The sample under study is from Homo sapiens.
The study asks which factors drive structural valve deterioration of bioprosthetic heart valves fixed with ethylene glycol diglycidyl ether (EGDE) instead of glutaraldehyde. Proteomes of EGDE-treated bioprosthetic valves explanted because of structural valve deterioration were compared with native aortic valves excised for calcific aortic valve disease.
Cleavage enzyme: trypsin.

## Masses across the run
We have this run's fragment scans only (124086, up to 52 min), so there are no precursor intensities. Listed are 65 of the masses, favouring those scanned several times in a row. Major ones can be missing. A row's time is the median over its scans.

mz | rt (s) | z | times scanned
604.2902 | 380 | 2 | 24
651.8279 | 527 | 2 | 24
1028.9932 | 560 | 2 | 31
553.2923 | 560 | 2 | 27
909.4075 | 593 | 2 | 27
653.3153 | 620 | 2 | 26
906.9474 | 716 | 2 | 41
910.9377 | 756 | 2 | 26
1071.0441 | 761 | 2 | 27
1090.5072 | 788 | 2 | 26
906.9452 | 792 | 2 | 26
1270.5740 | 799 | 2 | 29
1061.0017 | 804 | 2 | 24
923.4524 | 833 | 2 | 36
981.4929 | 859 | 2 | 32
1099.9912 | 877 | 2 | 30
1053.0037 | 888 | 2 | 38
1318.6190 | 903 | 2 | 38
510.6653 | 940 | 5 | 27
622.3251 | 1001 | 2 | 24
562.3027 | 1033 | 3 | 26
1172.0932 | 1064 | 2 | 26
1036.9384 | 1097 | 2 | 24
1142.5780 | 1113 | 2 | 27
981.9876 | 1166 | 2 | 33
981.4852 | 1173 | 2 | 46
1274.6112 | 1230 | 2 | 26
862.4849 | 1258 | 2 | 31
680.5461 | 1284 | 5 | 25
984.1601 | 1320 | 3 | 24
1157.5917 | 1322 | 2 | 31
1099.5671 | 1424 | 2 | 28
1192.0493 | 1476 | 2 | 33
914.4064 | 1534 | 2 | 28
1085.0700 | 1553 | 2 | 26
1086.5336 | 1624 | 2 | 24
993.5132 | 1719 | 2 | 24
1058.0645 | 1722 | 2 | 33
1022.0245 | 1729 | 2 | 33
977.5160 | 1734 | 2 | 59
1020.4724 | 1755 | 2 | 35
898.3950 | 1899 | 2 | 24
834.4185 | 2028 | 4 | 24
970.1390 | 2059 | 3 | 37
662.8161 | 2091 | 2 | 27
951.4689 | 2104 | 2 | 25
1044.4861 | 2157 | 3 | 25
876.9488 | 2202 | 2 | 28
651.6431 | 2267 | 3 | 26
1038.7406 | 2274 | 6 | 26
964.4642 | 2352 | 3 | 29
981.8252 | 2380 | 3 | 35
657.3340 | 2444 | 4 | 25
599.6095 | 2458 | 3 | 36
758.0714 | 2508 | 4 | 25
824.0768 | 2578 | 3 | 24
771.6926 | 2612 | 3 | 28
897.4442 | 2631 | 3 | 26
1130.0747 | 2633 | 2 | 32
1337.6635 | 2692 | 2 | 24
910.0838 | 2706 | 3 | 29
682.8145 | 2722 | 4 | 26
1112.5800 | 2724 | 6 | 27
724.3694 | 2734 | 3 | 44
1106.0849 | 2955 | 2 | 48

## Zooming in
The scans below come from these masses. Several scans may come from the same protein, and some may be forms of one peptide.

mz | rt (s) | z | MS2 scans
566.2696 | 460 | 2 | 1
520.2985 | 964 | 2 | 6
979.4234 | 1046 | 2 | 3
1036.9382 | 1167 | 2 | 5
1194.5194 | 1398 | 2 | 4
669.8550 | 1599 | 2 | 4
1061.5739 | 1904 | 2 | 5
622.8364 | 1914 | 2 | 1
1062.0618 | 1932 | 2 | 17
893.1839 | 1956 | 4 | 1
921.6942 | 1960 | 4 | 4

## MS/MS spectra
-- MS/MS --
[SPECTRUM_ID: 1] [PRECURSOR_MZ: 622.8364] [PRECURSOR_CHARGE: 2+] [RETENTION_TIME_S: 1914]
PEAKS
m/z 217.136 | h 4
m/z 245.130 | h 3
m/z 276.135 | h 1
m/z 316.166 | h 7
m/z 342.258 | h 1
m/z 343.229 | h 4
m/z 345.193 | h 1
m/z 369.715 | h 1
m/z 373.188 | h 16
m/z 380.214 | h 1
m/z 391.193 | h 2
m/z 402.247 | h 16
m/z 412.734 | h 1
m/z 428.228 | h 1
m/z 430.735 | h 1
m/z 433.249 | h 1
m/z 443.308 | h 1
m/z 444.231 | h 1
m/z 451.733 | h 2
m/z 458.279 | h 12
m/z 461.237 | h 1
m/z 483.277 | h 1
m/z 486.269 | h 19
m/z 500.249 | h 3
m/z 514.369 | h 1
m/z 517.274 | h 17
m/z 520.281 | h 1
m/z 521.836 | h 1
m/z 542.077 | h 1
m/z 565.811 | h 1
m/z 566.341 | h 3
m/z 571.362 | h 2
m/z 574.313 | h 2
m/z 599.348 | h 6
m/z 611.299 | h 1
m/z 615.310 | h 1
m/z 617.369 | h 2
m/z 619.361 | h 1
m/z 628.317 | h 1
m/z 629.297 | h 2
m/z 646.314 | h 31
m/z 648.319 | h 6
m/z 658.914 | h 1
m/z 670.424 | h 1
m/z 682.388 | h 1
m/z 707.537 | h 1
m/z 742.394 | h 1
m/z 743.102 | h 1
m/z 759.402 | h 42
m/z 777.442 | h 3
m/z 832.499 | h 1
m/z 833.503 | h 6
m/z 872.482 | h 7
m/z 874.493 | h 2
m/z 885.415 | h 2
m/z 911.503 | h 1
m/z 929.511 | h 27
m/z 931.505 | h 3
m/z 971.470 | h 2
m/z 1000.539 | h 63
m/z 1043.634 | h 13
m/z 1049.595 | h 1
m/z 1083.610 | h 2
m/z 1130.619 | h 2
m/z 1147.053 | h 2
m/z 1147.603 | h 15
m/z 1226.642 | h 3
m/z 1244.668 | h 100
Suggested sequence: no peptide assigned

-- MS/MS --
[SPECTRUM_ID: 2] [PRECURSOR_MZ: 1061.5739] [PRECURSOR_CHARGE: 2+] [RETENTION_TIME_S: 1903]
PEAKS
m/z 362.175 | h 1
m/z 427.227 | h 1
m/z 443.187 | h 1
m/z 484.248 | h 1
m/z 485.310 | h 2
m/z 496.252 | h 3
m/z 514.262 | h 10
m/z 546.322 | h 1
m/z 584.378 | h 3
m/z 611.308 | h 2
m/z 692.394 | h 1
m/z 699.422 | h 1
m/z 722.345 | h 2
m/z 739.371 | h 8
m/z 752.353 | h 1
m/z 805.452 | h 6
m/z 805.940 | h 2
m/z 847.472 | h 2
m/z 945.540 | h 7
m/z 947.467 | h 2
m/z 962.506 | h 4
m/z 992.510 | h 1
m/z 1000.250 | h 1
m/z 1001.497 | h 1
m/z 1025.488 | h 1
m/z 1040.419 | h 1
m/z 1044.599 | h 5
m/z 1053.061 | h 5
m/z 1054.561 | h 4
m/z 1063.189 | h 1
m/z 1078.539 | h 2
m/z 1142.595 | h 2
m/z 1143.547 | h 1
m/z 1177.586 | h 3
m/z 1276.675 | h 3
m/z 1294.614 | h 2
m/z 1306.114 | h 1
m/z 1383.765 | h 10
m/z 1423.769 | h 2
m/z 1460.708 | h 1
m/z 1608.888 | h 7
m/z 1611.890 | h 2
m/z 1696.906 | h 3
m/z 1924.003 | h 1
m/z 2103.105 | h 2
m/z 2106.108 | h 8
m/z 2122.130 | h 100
Suggested sequence: VVNNSPQPQNVVFDVQIPK, 99%
Peak assignments: b(4) at 427.227 | y(4) at 485.310 | b(5)-H2O at 496.252 | b(5) at 514.262 | y(5) at 584.378 | b(6) at 611.308 | y(12)^2 at 692.394 | b(7)-NH3 at 722.345 | b(7) at 739.371 | y(8) at 945.540 | b(9)-NH3 at 947.467 | y(17)^2 at 962.506 | y(9) at 1044.599 | parent-NH3^2 at 1053.061 | b(10) at 1078.539 | b(11) at 1177.586 | b(12) at 1276.675 | y(12) at 1383.765 | y(14) at 1608.888 | y(17) at 1924.003 | parent at 2122.130

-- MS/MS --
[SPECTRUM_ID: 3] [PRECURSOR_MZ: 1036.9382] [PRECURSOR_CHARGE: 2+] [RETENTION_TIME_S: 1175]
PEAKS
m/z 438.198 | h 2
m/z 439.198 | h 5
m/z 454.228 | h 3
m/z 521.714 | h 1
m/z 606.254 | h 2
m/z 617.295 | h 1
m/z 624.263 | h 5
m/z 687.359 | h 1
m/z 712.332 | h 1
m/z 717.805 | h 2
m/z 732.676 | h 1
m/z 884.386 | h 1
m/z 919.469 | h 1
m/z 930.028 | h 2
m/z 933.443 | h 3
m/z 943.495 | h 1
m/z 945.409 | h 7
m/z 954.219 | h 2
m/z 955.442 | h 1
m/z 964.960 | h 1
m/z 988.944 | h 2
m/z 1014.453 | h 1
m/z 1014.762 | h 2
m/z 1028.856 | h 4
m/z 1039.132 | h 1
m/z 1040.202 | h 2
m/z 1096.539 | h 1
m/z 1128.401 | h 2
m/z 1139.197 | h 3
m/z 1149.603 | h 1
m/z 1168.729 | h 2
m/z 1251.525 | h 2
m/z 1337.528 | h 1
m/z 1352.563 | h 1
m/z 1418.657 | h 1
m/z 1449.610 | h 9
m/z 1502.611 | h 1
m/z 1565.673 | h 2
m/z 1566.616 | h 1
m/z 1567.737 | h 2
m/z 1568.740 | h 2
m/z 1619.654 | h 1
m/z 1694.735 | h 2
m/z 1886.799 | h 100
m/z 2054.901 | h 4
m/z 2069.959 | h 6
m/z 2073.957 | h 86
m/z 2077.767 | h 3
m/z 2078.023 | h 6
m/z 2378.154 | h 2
Suggested sequence: DAPPQDPSC[Carbamidomethyl]C[Carbamidomethyl]SGALYYGSK, 90%
Peak assignments: int. PPQD at 438.198 | y(4) at 454.228 | b(6)-H2O at 606.254 | y(5) at 617.295 | b(6) at 624.263 | b(10) at 1128.401 | y(12) at 1352.563 | y(13) at 1449.610 | b(15) at 1619.654 | y(17) at 1886.799

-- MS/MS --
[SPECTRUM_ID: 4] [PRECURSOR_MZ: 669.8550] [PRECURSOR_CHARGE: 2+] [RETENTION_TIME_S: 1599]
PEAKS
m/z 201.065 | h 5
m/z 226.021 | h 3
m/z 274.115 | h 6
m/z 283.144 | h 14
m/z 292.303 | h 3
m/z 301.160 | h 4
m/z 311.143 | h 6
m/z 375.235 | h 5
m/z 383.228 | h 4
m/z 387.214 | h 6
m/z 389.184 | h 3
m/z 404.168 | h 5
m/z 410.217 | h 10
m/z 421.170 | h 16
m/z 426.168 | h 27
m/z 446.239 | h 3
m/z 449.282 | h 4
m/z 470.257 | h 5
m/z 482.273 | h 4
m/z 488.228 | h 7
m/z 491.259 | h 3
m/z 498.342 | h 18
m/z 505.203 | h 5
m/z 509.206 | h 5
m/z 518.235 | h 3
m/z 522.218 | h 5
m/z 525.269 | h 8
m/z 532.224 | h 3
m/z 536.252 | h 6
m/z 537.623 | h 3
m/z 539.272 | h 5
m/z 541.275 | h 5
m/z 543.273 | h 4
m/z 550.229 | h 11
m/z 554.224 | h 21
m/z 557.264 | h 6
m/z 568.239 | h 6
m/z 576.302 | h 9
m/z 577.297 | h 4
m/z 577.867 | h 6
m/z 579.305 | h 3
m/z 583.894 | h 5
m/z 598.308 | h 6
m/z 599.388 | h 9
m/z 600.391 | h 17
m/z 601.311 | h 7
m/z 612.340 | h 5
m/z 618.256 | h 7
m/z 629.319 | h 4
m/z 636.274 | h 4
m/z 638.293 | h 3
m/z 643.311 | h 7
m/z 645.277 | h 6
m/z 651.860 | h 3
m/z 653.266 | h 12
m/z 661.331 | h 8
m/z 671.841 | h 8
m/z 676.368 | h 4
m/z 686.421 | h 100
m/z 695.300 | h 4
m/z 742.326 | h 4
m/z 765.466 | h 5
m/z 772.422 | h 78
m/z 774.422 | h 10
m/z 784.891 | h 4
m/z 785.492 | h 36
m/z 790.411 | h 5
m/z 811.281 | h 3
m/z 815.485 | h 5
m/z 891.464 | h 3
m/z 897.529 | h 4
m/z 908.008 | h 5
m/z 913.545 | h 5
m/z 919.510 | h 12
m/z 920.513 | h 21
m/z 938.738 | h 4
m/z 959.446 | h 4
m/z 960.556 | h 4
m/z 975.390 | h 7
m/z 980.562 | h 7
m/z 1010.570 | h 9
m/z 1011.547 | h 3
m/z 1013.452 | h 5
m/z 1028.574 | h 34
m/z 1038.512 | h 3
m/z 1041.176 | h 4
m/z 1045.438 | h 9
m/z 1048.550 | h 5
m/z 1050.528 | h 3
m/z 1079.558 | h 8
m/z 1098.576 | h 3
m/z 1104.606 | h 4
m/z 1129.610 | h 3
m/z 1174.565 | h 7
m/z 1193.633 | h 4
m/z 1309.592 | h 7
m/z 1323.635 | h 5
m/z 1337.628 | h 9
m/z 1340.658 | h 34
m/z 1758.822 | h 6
Suggested sequence: FYN[Deamidated]QVSTPLLR, 99%
Peak assignments: a(2) at 283.144 | b(2) at 311.143 | b(3) at 426.168 | y(4) at 498.342 | b(4) at 554.224 | y(5) at 599.388 | b(5)-NH3 at 636.274 | y(6) at 686.421 | y(7) at 785.492 | y(8) at 913.545 | y(9)-H2O at 1010.570 | y(9)-NH3 at 1011.547 | y(9) at 1028.574

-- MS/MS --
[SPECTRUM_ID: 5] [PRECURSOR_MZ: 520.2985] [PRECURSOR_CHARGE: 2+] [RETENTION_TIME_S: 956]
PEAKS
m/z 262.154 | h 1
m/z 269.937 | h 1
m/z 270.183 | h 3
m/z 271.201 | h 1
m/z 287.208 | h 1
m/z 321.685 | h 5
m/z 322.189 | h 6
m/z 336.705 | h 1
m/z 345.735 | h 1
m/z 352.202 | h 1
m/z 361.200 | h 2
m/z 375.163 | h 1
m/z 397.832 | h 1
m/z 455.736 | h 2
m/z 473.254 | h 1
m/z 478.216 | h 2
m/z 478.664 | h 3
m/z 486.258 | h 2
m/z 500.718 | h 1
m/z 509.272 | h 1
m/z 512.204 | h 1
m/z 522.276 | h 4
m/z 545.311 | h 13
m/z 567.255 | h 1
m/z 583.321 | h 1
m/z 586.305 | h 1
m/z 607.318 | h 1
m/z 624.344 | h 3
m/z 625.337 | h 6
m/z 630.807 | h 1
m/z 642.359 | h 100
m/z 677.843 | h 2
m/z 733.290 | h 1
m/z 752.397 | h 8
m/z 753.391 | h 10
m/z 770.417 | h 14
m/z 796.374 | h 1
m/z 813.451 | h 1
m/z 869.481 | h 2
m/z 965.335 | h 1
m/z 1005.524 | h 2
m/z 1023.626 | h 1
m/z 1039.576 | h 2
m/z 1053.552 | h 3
Suggested sequence: TAPKPGEAIR, 80%
Peak assignments: y(6)^2 at 321.685 | int. PKPGE at 509.272 | y(5) at 545.311 | y(6)-H2O at 624.344 | y(6)-NH3 at 625.337 | y(6) at 642.359 | b(8) at 752.397

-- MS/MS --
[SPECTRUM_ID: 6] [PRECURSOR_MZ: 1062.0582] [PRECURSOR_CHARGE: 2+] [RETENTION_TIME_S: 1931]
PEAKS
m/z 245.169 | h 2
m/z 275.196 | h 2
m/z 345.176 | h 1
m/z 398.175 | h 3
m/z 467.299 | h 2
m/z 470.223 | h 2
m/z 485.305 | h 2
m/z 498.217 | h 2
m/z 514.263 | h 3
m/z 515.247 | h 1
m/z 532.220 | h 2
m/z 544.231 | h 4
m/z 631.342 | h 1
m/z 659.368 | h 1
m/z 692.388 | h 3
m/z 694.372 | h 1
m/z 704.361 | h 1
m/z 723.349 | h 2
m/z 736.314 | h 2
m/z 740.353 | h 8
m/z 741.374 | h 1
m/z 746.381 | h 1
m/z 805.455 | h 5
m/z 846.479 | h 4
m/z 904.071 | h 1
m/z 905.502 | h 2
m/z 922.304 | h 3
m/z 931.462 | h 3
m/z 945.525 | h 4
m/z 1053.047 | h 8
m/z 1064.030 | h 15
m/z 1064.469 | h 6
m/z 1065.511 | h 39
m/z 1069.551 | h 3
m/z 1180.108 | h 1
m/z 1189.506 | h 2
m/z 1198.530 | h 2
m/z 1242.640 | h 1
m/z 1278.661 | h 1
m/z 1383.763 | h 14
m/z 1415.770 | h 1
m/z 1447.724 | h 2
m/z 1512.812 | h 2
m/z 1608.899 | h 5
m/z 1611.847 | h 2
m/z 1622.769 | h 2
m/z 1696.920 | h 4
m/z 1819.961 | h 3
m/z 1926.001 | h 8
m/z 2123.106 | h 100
Suggested sequence: VVN[Deamidated]NSPQPQNVVFDVQIPK, 40%; else VVNN[Deamidated]SPQPQNVVFDVQIPK, 20%; else VVNNSPQ[Deamidated]PQNVVFDVQIPK, 15%
Peak assignments for the first candidate: y(4)-H2O at 467.299 | y(4) at 485.305 | b(5)-NH3 at 498.217 | b(5) at 515.247 | y(12)^2 at 692.388 | b(7) at 740.353 | y(7) at 846.479 | y(8) at 945.525 | parent-H2O^2 at 1053.047 | y(12) at 1383.763 | y(14) at 1608.899 | parent at 2123.106

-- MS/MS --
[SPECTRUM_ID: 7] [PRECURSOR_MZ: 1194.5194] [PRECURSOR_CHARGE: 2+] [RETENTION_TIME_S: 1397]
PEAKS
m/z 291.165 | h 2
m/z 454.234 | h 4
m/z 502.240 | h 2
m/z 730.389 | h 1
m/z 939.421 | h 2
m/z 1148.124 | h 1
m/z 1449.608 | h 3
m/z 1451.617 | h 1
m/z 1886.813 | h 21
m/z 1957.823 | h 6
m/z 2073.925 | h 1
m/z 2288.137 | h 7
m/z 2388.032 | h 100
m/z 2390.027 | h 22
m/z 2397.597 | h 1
Against scan 3, the neutral mass is about 315.16 Da heavier. Recurring here: scan 3's y(4), y(13) and y(17). Moved by the same mass: that scan's b(6) to 939.421 (b(9) here).
Suggested sequence: MLADAPPQDPSC[Carbamidomethyl]C[Carbamidomethyl]SGALYYGSK, 90%
Peak assignments: y(3) at 291.165 | y(4) at 454.234 | b(5) at 502.240 | y(6) at 730.389 | b(9) at 939.421 | y(13) at 1449.608 | y(17) at 1886.813 | y(18) at 1957.823 | parent at 2388.032

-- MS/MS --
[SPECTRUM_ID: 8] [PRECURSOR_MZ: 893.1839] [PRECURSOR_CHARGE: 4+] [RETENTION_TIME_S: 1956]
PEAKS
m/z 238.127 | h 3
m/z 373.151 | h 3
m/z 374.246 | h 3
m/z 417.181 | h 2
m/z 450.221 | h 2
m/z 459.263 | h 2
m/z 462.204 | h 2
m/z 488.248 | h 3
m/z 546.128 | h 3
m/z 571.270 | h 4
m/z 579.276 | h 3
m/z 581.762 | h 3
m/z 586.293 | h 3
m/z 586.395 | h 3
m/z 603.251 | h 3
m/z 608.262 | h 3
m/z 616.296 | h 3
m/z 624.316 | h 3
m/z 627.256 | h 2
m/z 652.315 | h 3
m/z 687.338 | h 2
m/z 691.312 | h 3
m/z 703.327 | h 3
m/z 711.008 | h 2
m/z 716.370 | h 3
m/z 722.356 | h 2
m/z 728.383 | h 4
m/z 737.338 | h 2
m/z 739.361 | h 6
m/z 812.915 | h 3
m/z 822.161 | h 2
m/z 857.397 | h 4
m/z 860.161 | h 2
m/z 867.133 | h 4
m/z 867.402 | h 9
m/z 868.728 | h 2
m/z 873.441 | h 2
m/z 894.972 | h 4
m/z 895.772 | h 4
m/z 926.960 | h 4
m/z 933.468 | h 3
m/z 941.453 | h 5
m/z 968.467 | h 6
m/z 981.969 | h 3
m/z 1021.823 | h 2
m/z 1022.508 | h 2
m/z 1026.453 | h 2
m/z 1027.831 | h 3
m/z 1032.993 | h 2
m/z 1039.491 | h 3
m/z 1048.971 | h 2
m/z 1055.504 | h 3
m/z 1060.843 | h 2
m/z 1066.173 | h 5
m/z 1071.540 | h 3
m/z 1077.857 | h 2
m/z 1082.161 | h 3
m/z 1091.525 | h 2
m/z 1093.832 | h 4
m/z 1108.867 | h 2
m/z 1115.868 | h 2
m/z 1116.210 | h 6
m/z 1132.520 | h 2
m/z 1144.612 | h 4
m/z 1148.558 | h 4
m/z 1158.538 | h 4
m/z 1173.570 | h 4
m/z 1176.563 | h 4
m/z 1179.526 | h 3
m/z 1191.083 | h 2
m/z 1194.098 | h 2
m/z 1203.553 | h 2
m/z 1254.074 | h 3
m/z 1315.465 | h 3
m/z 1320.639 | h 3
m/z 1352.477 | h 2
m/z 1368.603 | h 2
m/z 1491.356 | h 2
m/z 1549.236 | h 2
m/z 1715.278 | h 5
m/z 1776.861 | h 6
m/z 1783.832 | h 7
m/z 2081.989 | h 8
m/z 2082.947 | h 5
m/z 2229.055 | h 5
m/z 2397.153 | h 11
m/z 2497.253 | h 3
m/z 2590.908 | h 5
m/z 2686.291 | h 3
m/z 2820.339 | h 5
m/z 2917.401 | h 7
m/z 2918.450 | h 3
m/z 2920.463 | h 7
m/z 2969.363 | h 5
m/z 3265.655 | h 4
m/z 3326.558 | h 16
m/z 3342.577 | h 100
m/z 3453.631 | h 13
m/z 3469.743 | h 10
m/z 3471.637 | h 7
Suggested sequence: VQFNYPHTSVTDVTQNNFHNYFGGSEIVVAGK, 90%
Peak assignments: y(4) at 374.246 | y(6) at 586.395 | a(5) at 624.316 | b(5) at 652.315 | y(14)^2 at 739.361 | y(15)^2 at 812.915 | y(17)^2 at 926.960 | y(18)-H2O^2 at 981.969 | y(28)^3 at 1027.831 | y(19)-NH3^2 at 1032.993 | b(28)^3 at 1066.173 | y(21)^2 at 1148.558 | b(10) at 1173.570 | b(21)^2 at 1254.074 | b(27)^2 at 1549.236 | y(19) at 2081.989 | y(22) at 2397.153 | y(27) at 2918.450 | y(30) at 3342.577 | y(31)-NH3 at 3453.631

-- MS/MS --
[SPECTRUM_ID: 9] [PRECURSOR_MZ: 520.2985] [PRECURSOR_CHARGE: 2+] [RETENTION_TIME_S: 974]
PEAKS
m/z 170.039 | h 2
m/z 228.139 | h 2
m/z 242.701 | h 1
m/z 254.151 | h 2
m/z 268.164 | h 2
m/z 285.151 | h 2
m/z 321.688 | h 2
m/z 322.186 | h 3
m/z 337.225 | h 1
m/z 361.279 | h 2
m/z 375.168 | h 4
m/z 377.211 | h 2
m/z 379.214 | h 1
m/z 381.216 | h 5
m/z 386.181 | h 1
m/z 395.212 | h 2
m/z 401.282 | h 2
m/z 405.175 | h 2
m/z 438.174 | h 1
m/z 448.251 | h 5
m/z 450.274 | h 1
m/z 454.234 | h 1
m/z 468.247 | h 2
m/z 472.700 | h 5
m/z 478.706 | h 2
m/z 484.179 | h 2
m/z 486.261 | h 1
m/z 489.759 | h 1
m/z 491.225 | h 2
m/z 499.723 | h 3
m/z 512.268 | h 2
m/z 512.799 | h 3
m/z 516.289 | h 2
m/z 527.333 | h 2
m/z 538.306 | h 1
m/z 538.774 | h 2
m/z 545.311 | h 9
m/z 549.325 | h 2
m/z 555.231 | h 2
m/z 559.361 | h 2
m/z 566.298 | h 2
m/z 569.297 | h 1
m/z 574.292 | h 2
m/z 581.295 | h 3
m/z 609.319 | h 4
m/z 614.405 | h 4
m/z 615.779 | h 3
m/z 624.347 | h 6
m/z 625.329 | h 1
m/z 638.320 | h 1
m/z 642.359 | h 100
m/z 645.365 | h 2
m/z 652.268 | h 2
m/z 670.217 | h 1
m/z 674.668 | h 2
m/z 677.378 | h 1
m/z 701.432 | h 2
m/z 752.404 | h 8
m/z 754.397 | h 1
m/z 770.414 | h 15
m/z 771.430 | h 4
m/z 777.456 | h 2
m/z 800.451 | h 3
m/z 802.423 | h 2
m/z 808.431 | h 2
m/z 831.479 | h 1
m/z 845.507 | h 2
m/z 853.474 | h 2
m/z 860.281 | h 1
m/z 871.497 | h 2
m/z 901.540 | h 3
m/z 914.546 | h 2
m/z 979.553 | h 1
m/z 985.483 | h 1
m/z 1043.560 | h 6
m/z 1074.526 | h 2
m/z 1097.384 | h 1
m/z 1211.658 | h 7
Suggested sequence: TAPKPGEAIR, 65%
Peak assignments: y(6)^2 at 321.688 | y(7)-NH3^2 at 377.211 | b(4)-NH3 at 381.216 | int. PGEAI at 468.247 | y(5) at 545.311 | y(6)-H2O at 624.347 | y(6)-NH3 at 625.329 | y(6) at 642.359 | b(8) at 752.404

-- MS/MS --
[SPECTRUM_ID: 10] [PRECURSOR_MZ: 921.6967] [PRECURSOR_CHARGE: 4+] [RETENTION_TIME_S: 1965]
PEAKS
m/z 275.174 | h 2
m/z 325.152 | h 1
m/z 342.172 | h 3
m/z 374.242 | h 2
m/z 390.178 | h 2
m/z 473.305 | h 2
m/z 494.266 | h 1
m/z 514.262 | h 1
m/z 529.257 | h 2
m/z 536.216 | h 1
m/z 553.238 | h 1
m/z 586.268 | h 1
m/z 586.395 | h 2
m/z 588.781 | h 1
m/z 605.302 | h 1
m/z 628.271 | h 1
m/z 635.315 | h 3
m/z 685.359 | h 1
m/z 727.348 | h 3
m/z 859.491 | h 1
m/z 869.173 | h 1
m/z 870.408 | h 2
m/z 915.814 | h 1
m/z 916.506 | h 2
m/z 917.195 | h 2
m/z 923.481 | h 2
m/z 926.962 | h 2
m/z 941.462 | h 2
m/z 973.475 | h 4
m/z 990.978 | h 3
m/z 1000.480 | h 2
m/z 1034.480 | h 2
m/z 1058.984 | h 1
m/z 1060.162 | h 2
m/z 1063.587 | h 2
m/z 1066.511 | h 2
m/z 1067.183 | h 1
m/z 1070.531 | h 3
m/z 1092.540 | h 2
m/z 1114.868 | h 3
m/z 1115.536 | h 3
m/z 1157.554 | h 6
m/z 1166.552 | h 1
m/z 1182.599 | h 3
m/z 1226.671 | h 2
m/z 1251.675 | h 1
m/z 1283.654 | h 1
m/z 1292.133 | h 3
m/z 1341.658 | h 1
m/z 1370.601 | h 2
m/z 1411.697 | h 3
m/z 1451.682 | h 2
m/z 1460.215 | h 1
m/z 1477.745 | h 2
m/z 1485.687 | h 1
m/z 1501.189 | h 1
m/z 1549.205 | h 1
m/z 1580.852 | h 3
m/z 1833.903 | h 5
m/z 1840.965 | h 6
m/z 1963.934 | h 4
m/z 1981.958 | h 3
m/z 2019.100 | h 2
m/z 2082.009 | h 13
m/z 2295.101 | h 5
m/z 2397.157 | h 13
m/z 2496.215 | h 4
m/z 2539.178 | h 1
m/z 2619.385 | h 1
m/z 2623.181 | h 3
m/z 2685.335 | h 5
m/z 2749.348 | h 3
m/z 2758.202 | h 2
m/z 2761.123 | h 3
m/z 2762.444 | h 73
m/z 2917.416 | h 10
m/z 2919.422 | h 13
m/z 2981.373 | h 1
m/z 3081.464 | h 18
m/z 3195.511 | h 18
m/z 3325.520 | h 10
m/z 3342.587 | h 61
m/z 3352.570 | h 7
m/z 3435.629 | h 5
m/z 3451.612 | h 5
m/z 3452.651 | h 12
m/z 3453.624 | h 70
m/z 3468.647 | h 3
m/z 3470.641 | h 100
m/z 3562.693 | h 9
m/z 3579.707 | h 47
Against scan 8, the neutral mass is about 114.05 Da heavier. Recurring here: that scan's y(4), y(6), y(17)^2, y(19), y(22) and y(30).
Suggested sequence: NVQFNYPHTSVTDVTQNNFHNYFGGSEIVVAGK, 99%
Peak assignments: y(3) at 275.174 | b(3)-NH3 at 325.152 | b(3) at 342.172 | y(4) at 374.242 | int. QFN at 390.178 | y(5) at 473.305 | int. QFNY at 553.238 | b(5)-NH3 at 586.268 | y(6) at 586.395 | y(12)-NH3^2 at 605.302 | b(11)-H2O^2 at 635.315 | y(9) at 859.491 | y(10) at 916.506 | parent-H2O^4 at 917.195 | y(17)^2 at 926.962 | b(17)^2 at 973.475 | y(18)^2 at 990.978 | b(8) at 1000.480 | y(11) at 1063.587 | y(30)^3 at 1114.868 | y(31)^3 at 1157.554 | y(24)^2 at 1292.133 | y(14) at 1477.745 | b(13)-H2O at 1485.687 | y(18)-NH3 at 1963.934 | y(19) at 2082.009 | y(22) at 2397.157 | y(23) at 2496.215 | y(28) at 3081.464 | y(29) at 3195.511 | y(30)-NH3 at 3325.520 | y(30) at 3342.587 | y(31)-H2O at 3452.651 | y(31)-NH3 at 3453.624 | y(31) at 3470.641

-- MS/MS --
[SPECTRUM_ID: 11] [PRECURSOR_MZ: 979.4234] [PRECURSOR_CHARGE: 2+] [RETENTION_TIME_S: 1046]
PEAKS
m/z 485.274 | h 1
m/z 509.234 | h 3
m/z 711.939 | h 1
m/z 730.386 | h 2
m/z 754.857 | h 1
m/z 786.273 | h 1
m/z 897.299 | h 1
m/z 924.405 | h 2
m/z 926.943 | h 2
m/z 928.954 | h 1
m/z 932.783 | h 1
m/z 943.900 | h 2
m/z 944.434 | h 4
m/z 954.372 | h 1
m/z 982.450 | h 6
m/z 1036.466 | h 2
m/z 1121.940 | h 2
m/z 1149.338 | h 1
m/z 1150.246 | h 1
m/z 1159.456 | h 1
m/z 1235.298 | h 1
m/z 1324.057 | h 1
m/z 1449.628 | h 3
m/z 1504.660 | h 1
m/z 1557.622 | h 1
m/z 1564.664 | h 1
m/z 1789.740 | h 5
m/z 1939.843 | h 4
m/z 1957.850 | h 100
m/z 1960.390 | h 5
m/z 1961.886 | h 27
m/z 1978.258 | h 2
Against scan 7, this peptide measures about 430.19 Da lighter. Shared peaks include that scan's y(6) and y(13). Shifted by that mass: that scan's b(9) to 509.234 (b(5) here).
Suggested sequence: APPQDPSC[Carbamidomethyl]C[Carbamidomethyl]SGALYYGSK, 85%
Peak assignments: b(5) at 509.234 | y(6) at 730.386 | y(17)^2 at 943.900 | y(13) at 1449.628 | y(14) at 1564.664 | y(16) at 1789.740 | parent at 1957.850

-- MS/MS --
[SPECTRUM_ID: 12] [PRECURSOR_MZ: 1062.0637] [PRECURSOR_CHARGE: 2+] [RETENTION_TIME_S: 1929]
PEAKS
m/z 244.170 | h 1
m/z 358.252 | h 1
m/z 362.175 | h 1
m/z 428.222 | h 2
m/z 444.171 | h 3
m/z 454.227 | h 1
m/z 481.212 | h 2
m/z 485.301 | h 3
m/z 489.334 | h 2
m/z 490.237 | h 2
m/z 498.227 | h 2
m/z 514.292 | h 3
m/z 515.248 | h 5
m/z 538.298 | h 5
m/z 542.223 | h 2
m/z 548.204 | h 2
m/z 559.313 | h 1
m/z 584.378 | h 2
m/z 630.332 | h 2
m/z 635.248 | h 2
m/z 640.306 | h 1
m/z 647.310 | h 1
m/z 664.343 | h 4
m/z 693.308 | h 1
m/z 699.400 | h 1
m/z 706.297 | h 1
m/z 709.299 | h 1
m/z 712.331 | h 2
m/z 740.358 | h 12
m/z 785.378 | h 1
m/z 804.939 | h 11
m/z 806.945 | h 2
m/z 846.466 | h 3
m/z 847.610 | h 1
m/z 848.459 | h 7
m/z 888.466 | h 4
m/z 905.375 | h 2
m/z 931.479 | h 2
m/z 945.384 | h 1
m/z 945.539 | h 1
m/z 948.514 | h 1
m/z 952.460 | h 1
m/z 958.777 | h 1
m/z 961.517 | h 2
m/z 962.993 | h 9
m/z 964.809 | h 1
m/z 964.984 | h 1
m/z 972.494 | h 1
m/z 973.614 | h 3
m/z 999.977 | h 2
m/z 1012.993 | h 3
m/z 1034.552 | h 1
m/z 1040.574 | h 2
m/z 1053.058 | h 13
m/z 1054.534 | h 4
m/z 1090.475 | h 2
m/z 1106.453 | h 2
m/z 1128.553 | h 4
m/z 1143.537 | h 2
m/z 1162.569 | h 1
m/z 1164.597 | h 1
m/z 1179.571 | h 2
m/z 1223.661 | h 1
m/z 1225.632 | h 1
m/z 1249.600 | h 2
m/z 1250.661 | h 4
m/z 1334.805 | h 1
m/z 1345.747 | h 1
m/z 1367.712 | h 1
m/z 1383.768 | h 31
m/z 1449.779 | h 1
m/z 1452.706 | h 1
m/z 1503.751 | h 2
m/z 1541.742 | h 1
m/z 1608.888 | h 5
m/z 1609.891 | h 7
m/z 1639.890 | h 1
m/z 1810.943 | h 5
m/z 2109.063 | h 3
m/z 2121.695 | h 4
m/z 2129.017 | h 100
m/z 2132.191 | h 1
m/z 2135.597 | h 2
Compared with scan 2, the neutral mass is about 0.98 Da heavier. Shared peaks include scan 2's y(4), y(5), y(8), y(12) and y(14). Shifted by that mass, divided by the ion's charge: scan 2's b(5) to 515.248, b(7) to 740.358, y(17)^2 to 962.993.
Suggested sequence: VVNN[Deamidated]SPQPQNVVFDVQIPK, 90%; else VVN[Deamidated]NSPQPQNVVFDVQIPK, 10%
Peak assignments for the first candidate: y(2) at 244.170 | int. VFD at 362.175 | b(4) at 428.222 | y(4) at 485.301 | b(5)-NH3 at 498.227 | y(9)-NH3^2 at 514.292 | b(5) at 515.248 | int. PQNVV at 538.298 | y(5) at 584.378 | int. PQPQNV at 664.343 | y(6) at 699.400 | b(7) at 740.358 | y(14)^2 at 804.939 | y(7) at 846.466 | y(15)^2 at 848.459 | y(8) at 945.539 | y(17)^2 at 962.993 | parent-H2O^2 at 1053.058 | y(12) at 1383.768 | y(14) at 1608.888 | y(14) iso1 at 1609.891 | y(16) at 1810.943

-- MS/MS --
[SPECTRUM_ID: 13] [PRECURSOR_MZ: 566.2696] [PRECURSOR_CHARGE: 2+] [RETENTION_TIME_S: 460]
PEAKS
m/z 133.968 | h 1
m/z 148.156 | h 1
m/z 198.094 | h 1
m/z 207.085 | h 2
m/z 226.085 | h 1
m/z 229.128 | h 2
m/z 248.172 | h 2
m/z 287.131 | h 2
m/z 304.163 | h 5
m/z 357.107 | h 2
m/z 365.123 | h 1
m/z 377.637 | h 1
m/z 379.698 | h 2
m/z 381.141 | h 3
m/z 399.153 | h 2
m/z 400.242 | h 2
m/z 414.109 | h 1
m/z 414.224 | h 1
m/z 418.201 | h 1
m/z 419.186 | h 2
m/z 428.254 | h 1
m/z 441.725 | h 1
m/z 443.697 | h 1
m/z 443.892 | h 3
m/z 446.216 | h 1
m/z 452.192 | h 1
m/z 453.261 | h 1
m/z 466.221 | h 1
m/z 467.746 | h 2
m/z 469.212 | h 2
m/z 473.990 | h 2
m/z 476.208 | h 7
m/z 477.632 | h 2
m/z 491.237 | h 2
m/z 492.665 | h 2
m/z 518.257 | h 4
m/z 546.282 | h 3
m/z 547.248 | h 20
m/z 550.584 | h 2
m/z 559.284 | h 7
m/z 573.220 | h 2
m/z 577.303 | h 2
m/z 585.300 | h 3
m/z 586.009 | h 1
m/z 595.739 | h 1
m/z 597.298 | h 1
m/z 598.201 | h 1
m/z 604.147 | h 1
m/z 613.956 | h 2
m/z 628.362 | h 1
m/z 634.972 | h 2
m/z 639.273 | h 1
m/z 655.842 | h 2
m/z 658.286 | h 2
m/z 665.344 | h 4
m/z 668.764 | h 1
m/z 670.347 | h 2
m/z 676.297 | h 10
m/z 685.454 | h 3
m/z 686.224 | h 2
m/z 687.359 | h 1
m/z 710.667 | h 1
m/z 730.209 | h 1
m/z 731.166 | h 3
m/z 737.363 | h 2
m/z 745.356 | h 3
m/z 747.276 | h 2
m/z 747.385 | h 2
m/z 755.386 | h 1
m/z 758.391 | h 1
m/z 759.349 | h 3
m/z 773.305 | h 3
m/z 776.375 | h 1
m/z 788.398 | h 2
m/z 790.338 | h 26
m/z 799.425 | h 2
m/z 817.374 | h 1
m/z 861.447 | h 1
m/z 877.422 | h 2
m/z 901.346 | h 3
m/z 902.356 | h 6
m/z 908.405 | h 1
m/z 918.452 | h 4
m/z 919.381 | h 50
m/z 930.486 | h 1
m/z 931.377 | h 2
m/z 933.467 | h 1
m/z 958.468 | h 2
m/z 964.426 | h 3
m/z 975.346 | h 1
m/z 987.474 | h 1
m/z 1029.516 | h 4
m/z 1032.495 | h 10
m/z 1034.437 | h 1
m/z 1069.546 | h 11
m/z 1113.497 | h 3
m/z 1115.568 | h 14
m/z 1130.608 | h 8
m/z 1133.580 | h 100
Suggested sequence: VIENEAGDER, 99%
Peak assignments: y(2)-NH3 at 287.131 | y(2) at 304.163 | y(3) at 419.186 | y(4) at 476.208 | y(5) at 547.248 | y(6)-H2O at 658.286 | y(6) at 676.297 | y(7)-NH3 at 773.305 | y(7) at 790.338 | y(8)-NH3 at 902.356 | y(8) at 919.381

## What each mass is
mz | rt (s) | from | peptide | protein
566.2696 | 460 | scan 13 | VIENEAGDER | ITIH2
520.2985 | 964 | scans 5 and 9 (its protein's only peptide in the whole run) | TAPKPGEAIR (uncertain) | ERVS71-1, if the peptide is right (rests on one peptide)
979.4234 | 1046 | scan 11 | APPQDPSC[Carbamidomethyl]C[Carbamidomethyl]SGALYYGSK | ITIH2
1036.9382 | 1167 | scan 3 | DAPPQDPSC[Carbamidomethyl]C[Carbamidomethyl]SGALYYGSK | ITIH2
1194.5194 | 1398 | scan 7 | MLADAPPQDPSC[Carbamidomethyl]C[Carbamidomethyl]SGALYYGSK | ITIH2
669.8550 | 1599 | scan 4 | FYN[Deamidated]QVSTPLLR | ITIH2
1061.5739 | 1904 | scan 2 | VVNNSPQPQNVVFDVQIPK | ITIH2
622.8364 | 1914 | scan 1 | no label | -
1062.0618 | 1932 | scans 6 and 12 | VVNN[Deamidated]SPQPQNVVFDVQIPK (site uncertain) | ITIH2
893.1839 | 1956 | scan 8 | VQFNYPHTSVTDVTQNNFHNYFGGSEIVVAGK | ITIH2
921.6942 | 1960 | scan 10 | NVQFNYPHTSVTDVTQNNFHNYFGGSEIVVAGK | ITIH2

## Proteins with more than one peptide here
- Scans 2, 3, 4, 7, 8, 10, 11, 12 and 13: 8 peptides of Inter-alpha-trypsin inhibitor heavy chain H2 (ITIH2, P19823). These scans cover residues 94-112, 489-532 and 629-660 of its 946 residues. Scan 6 may belong here too.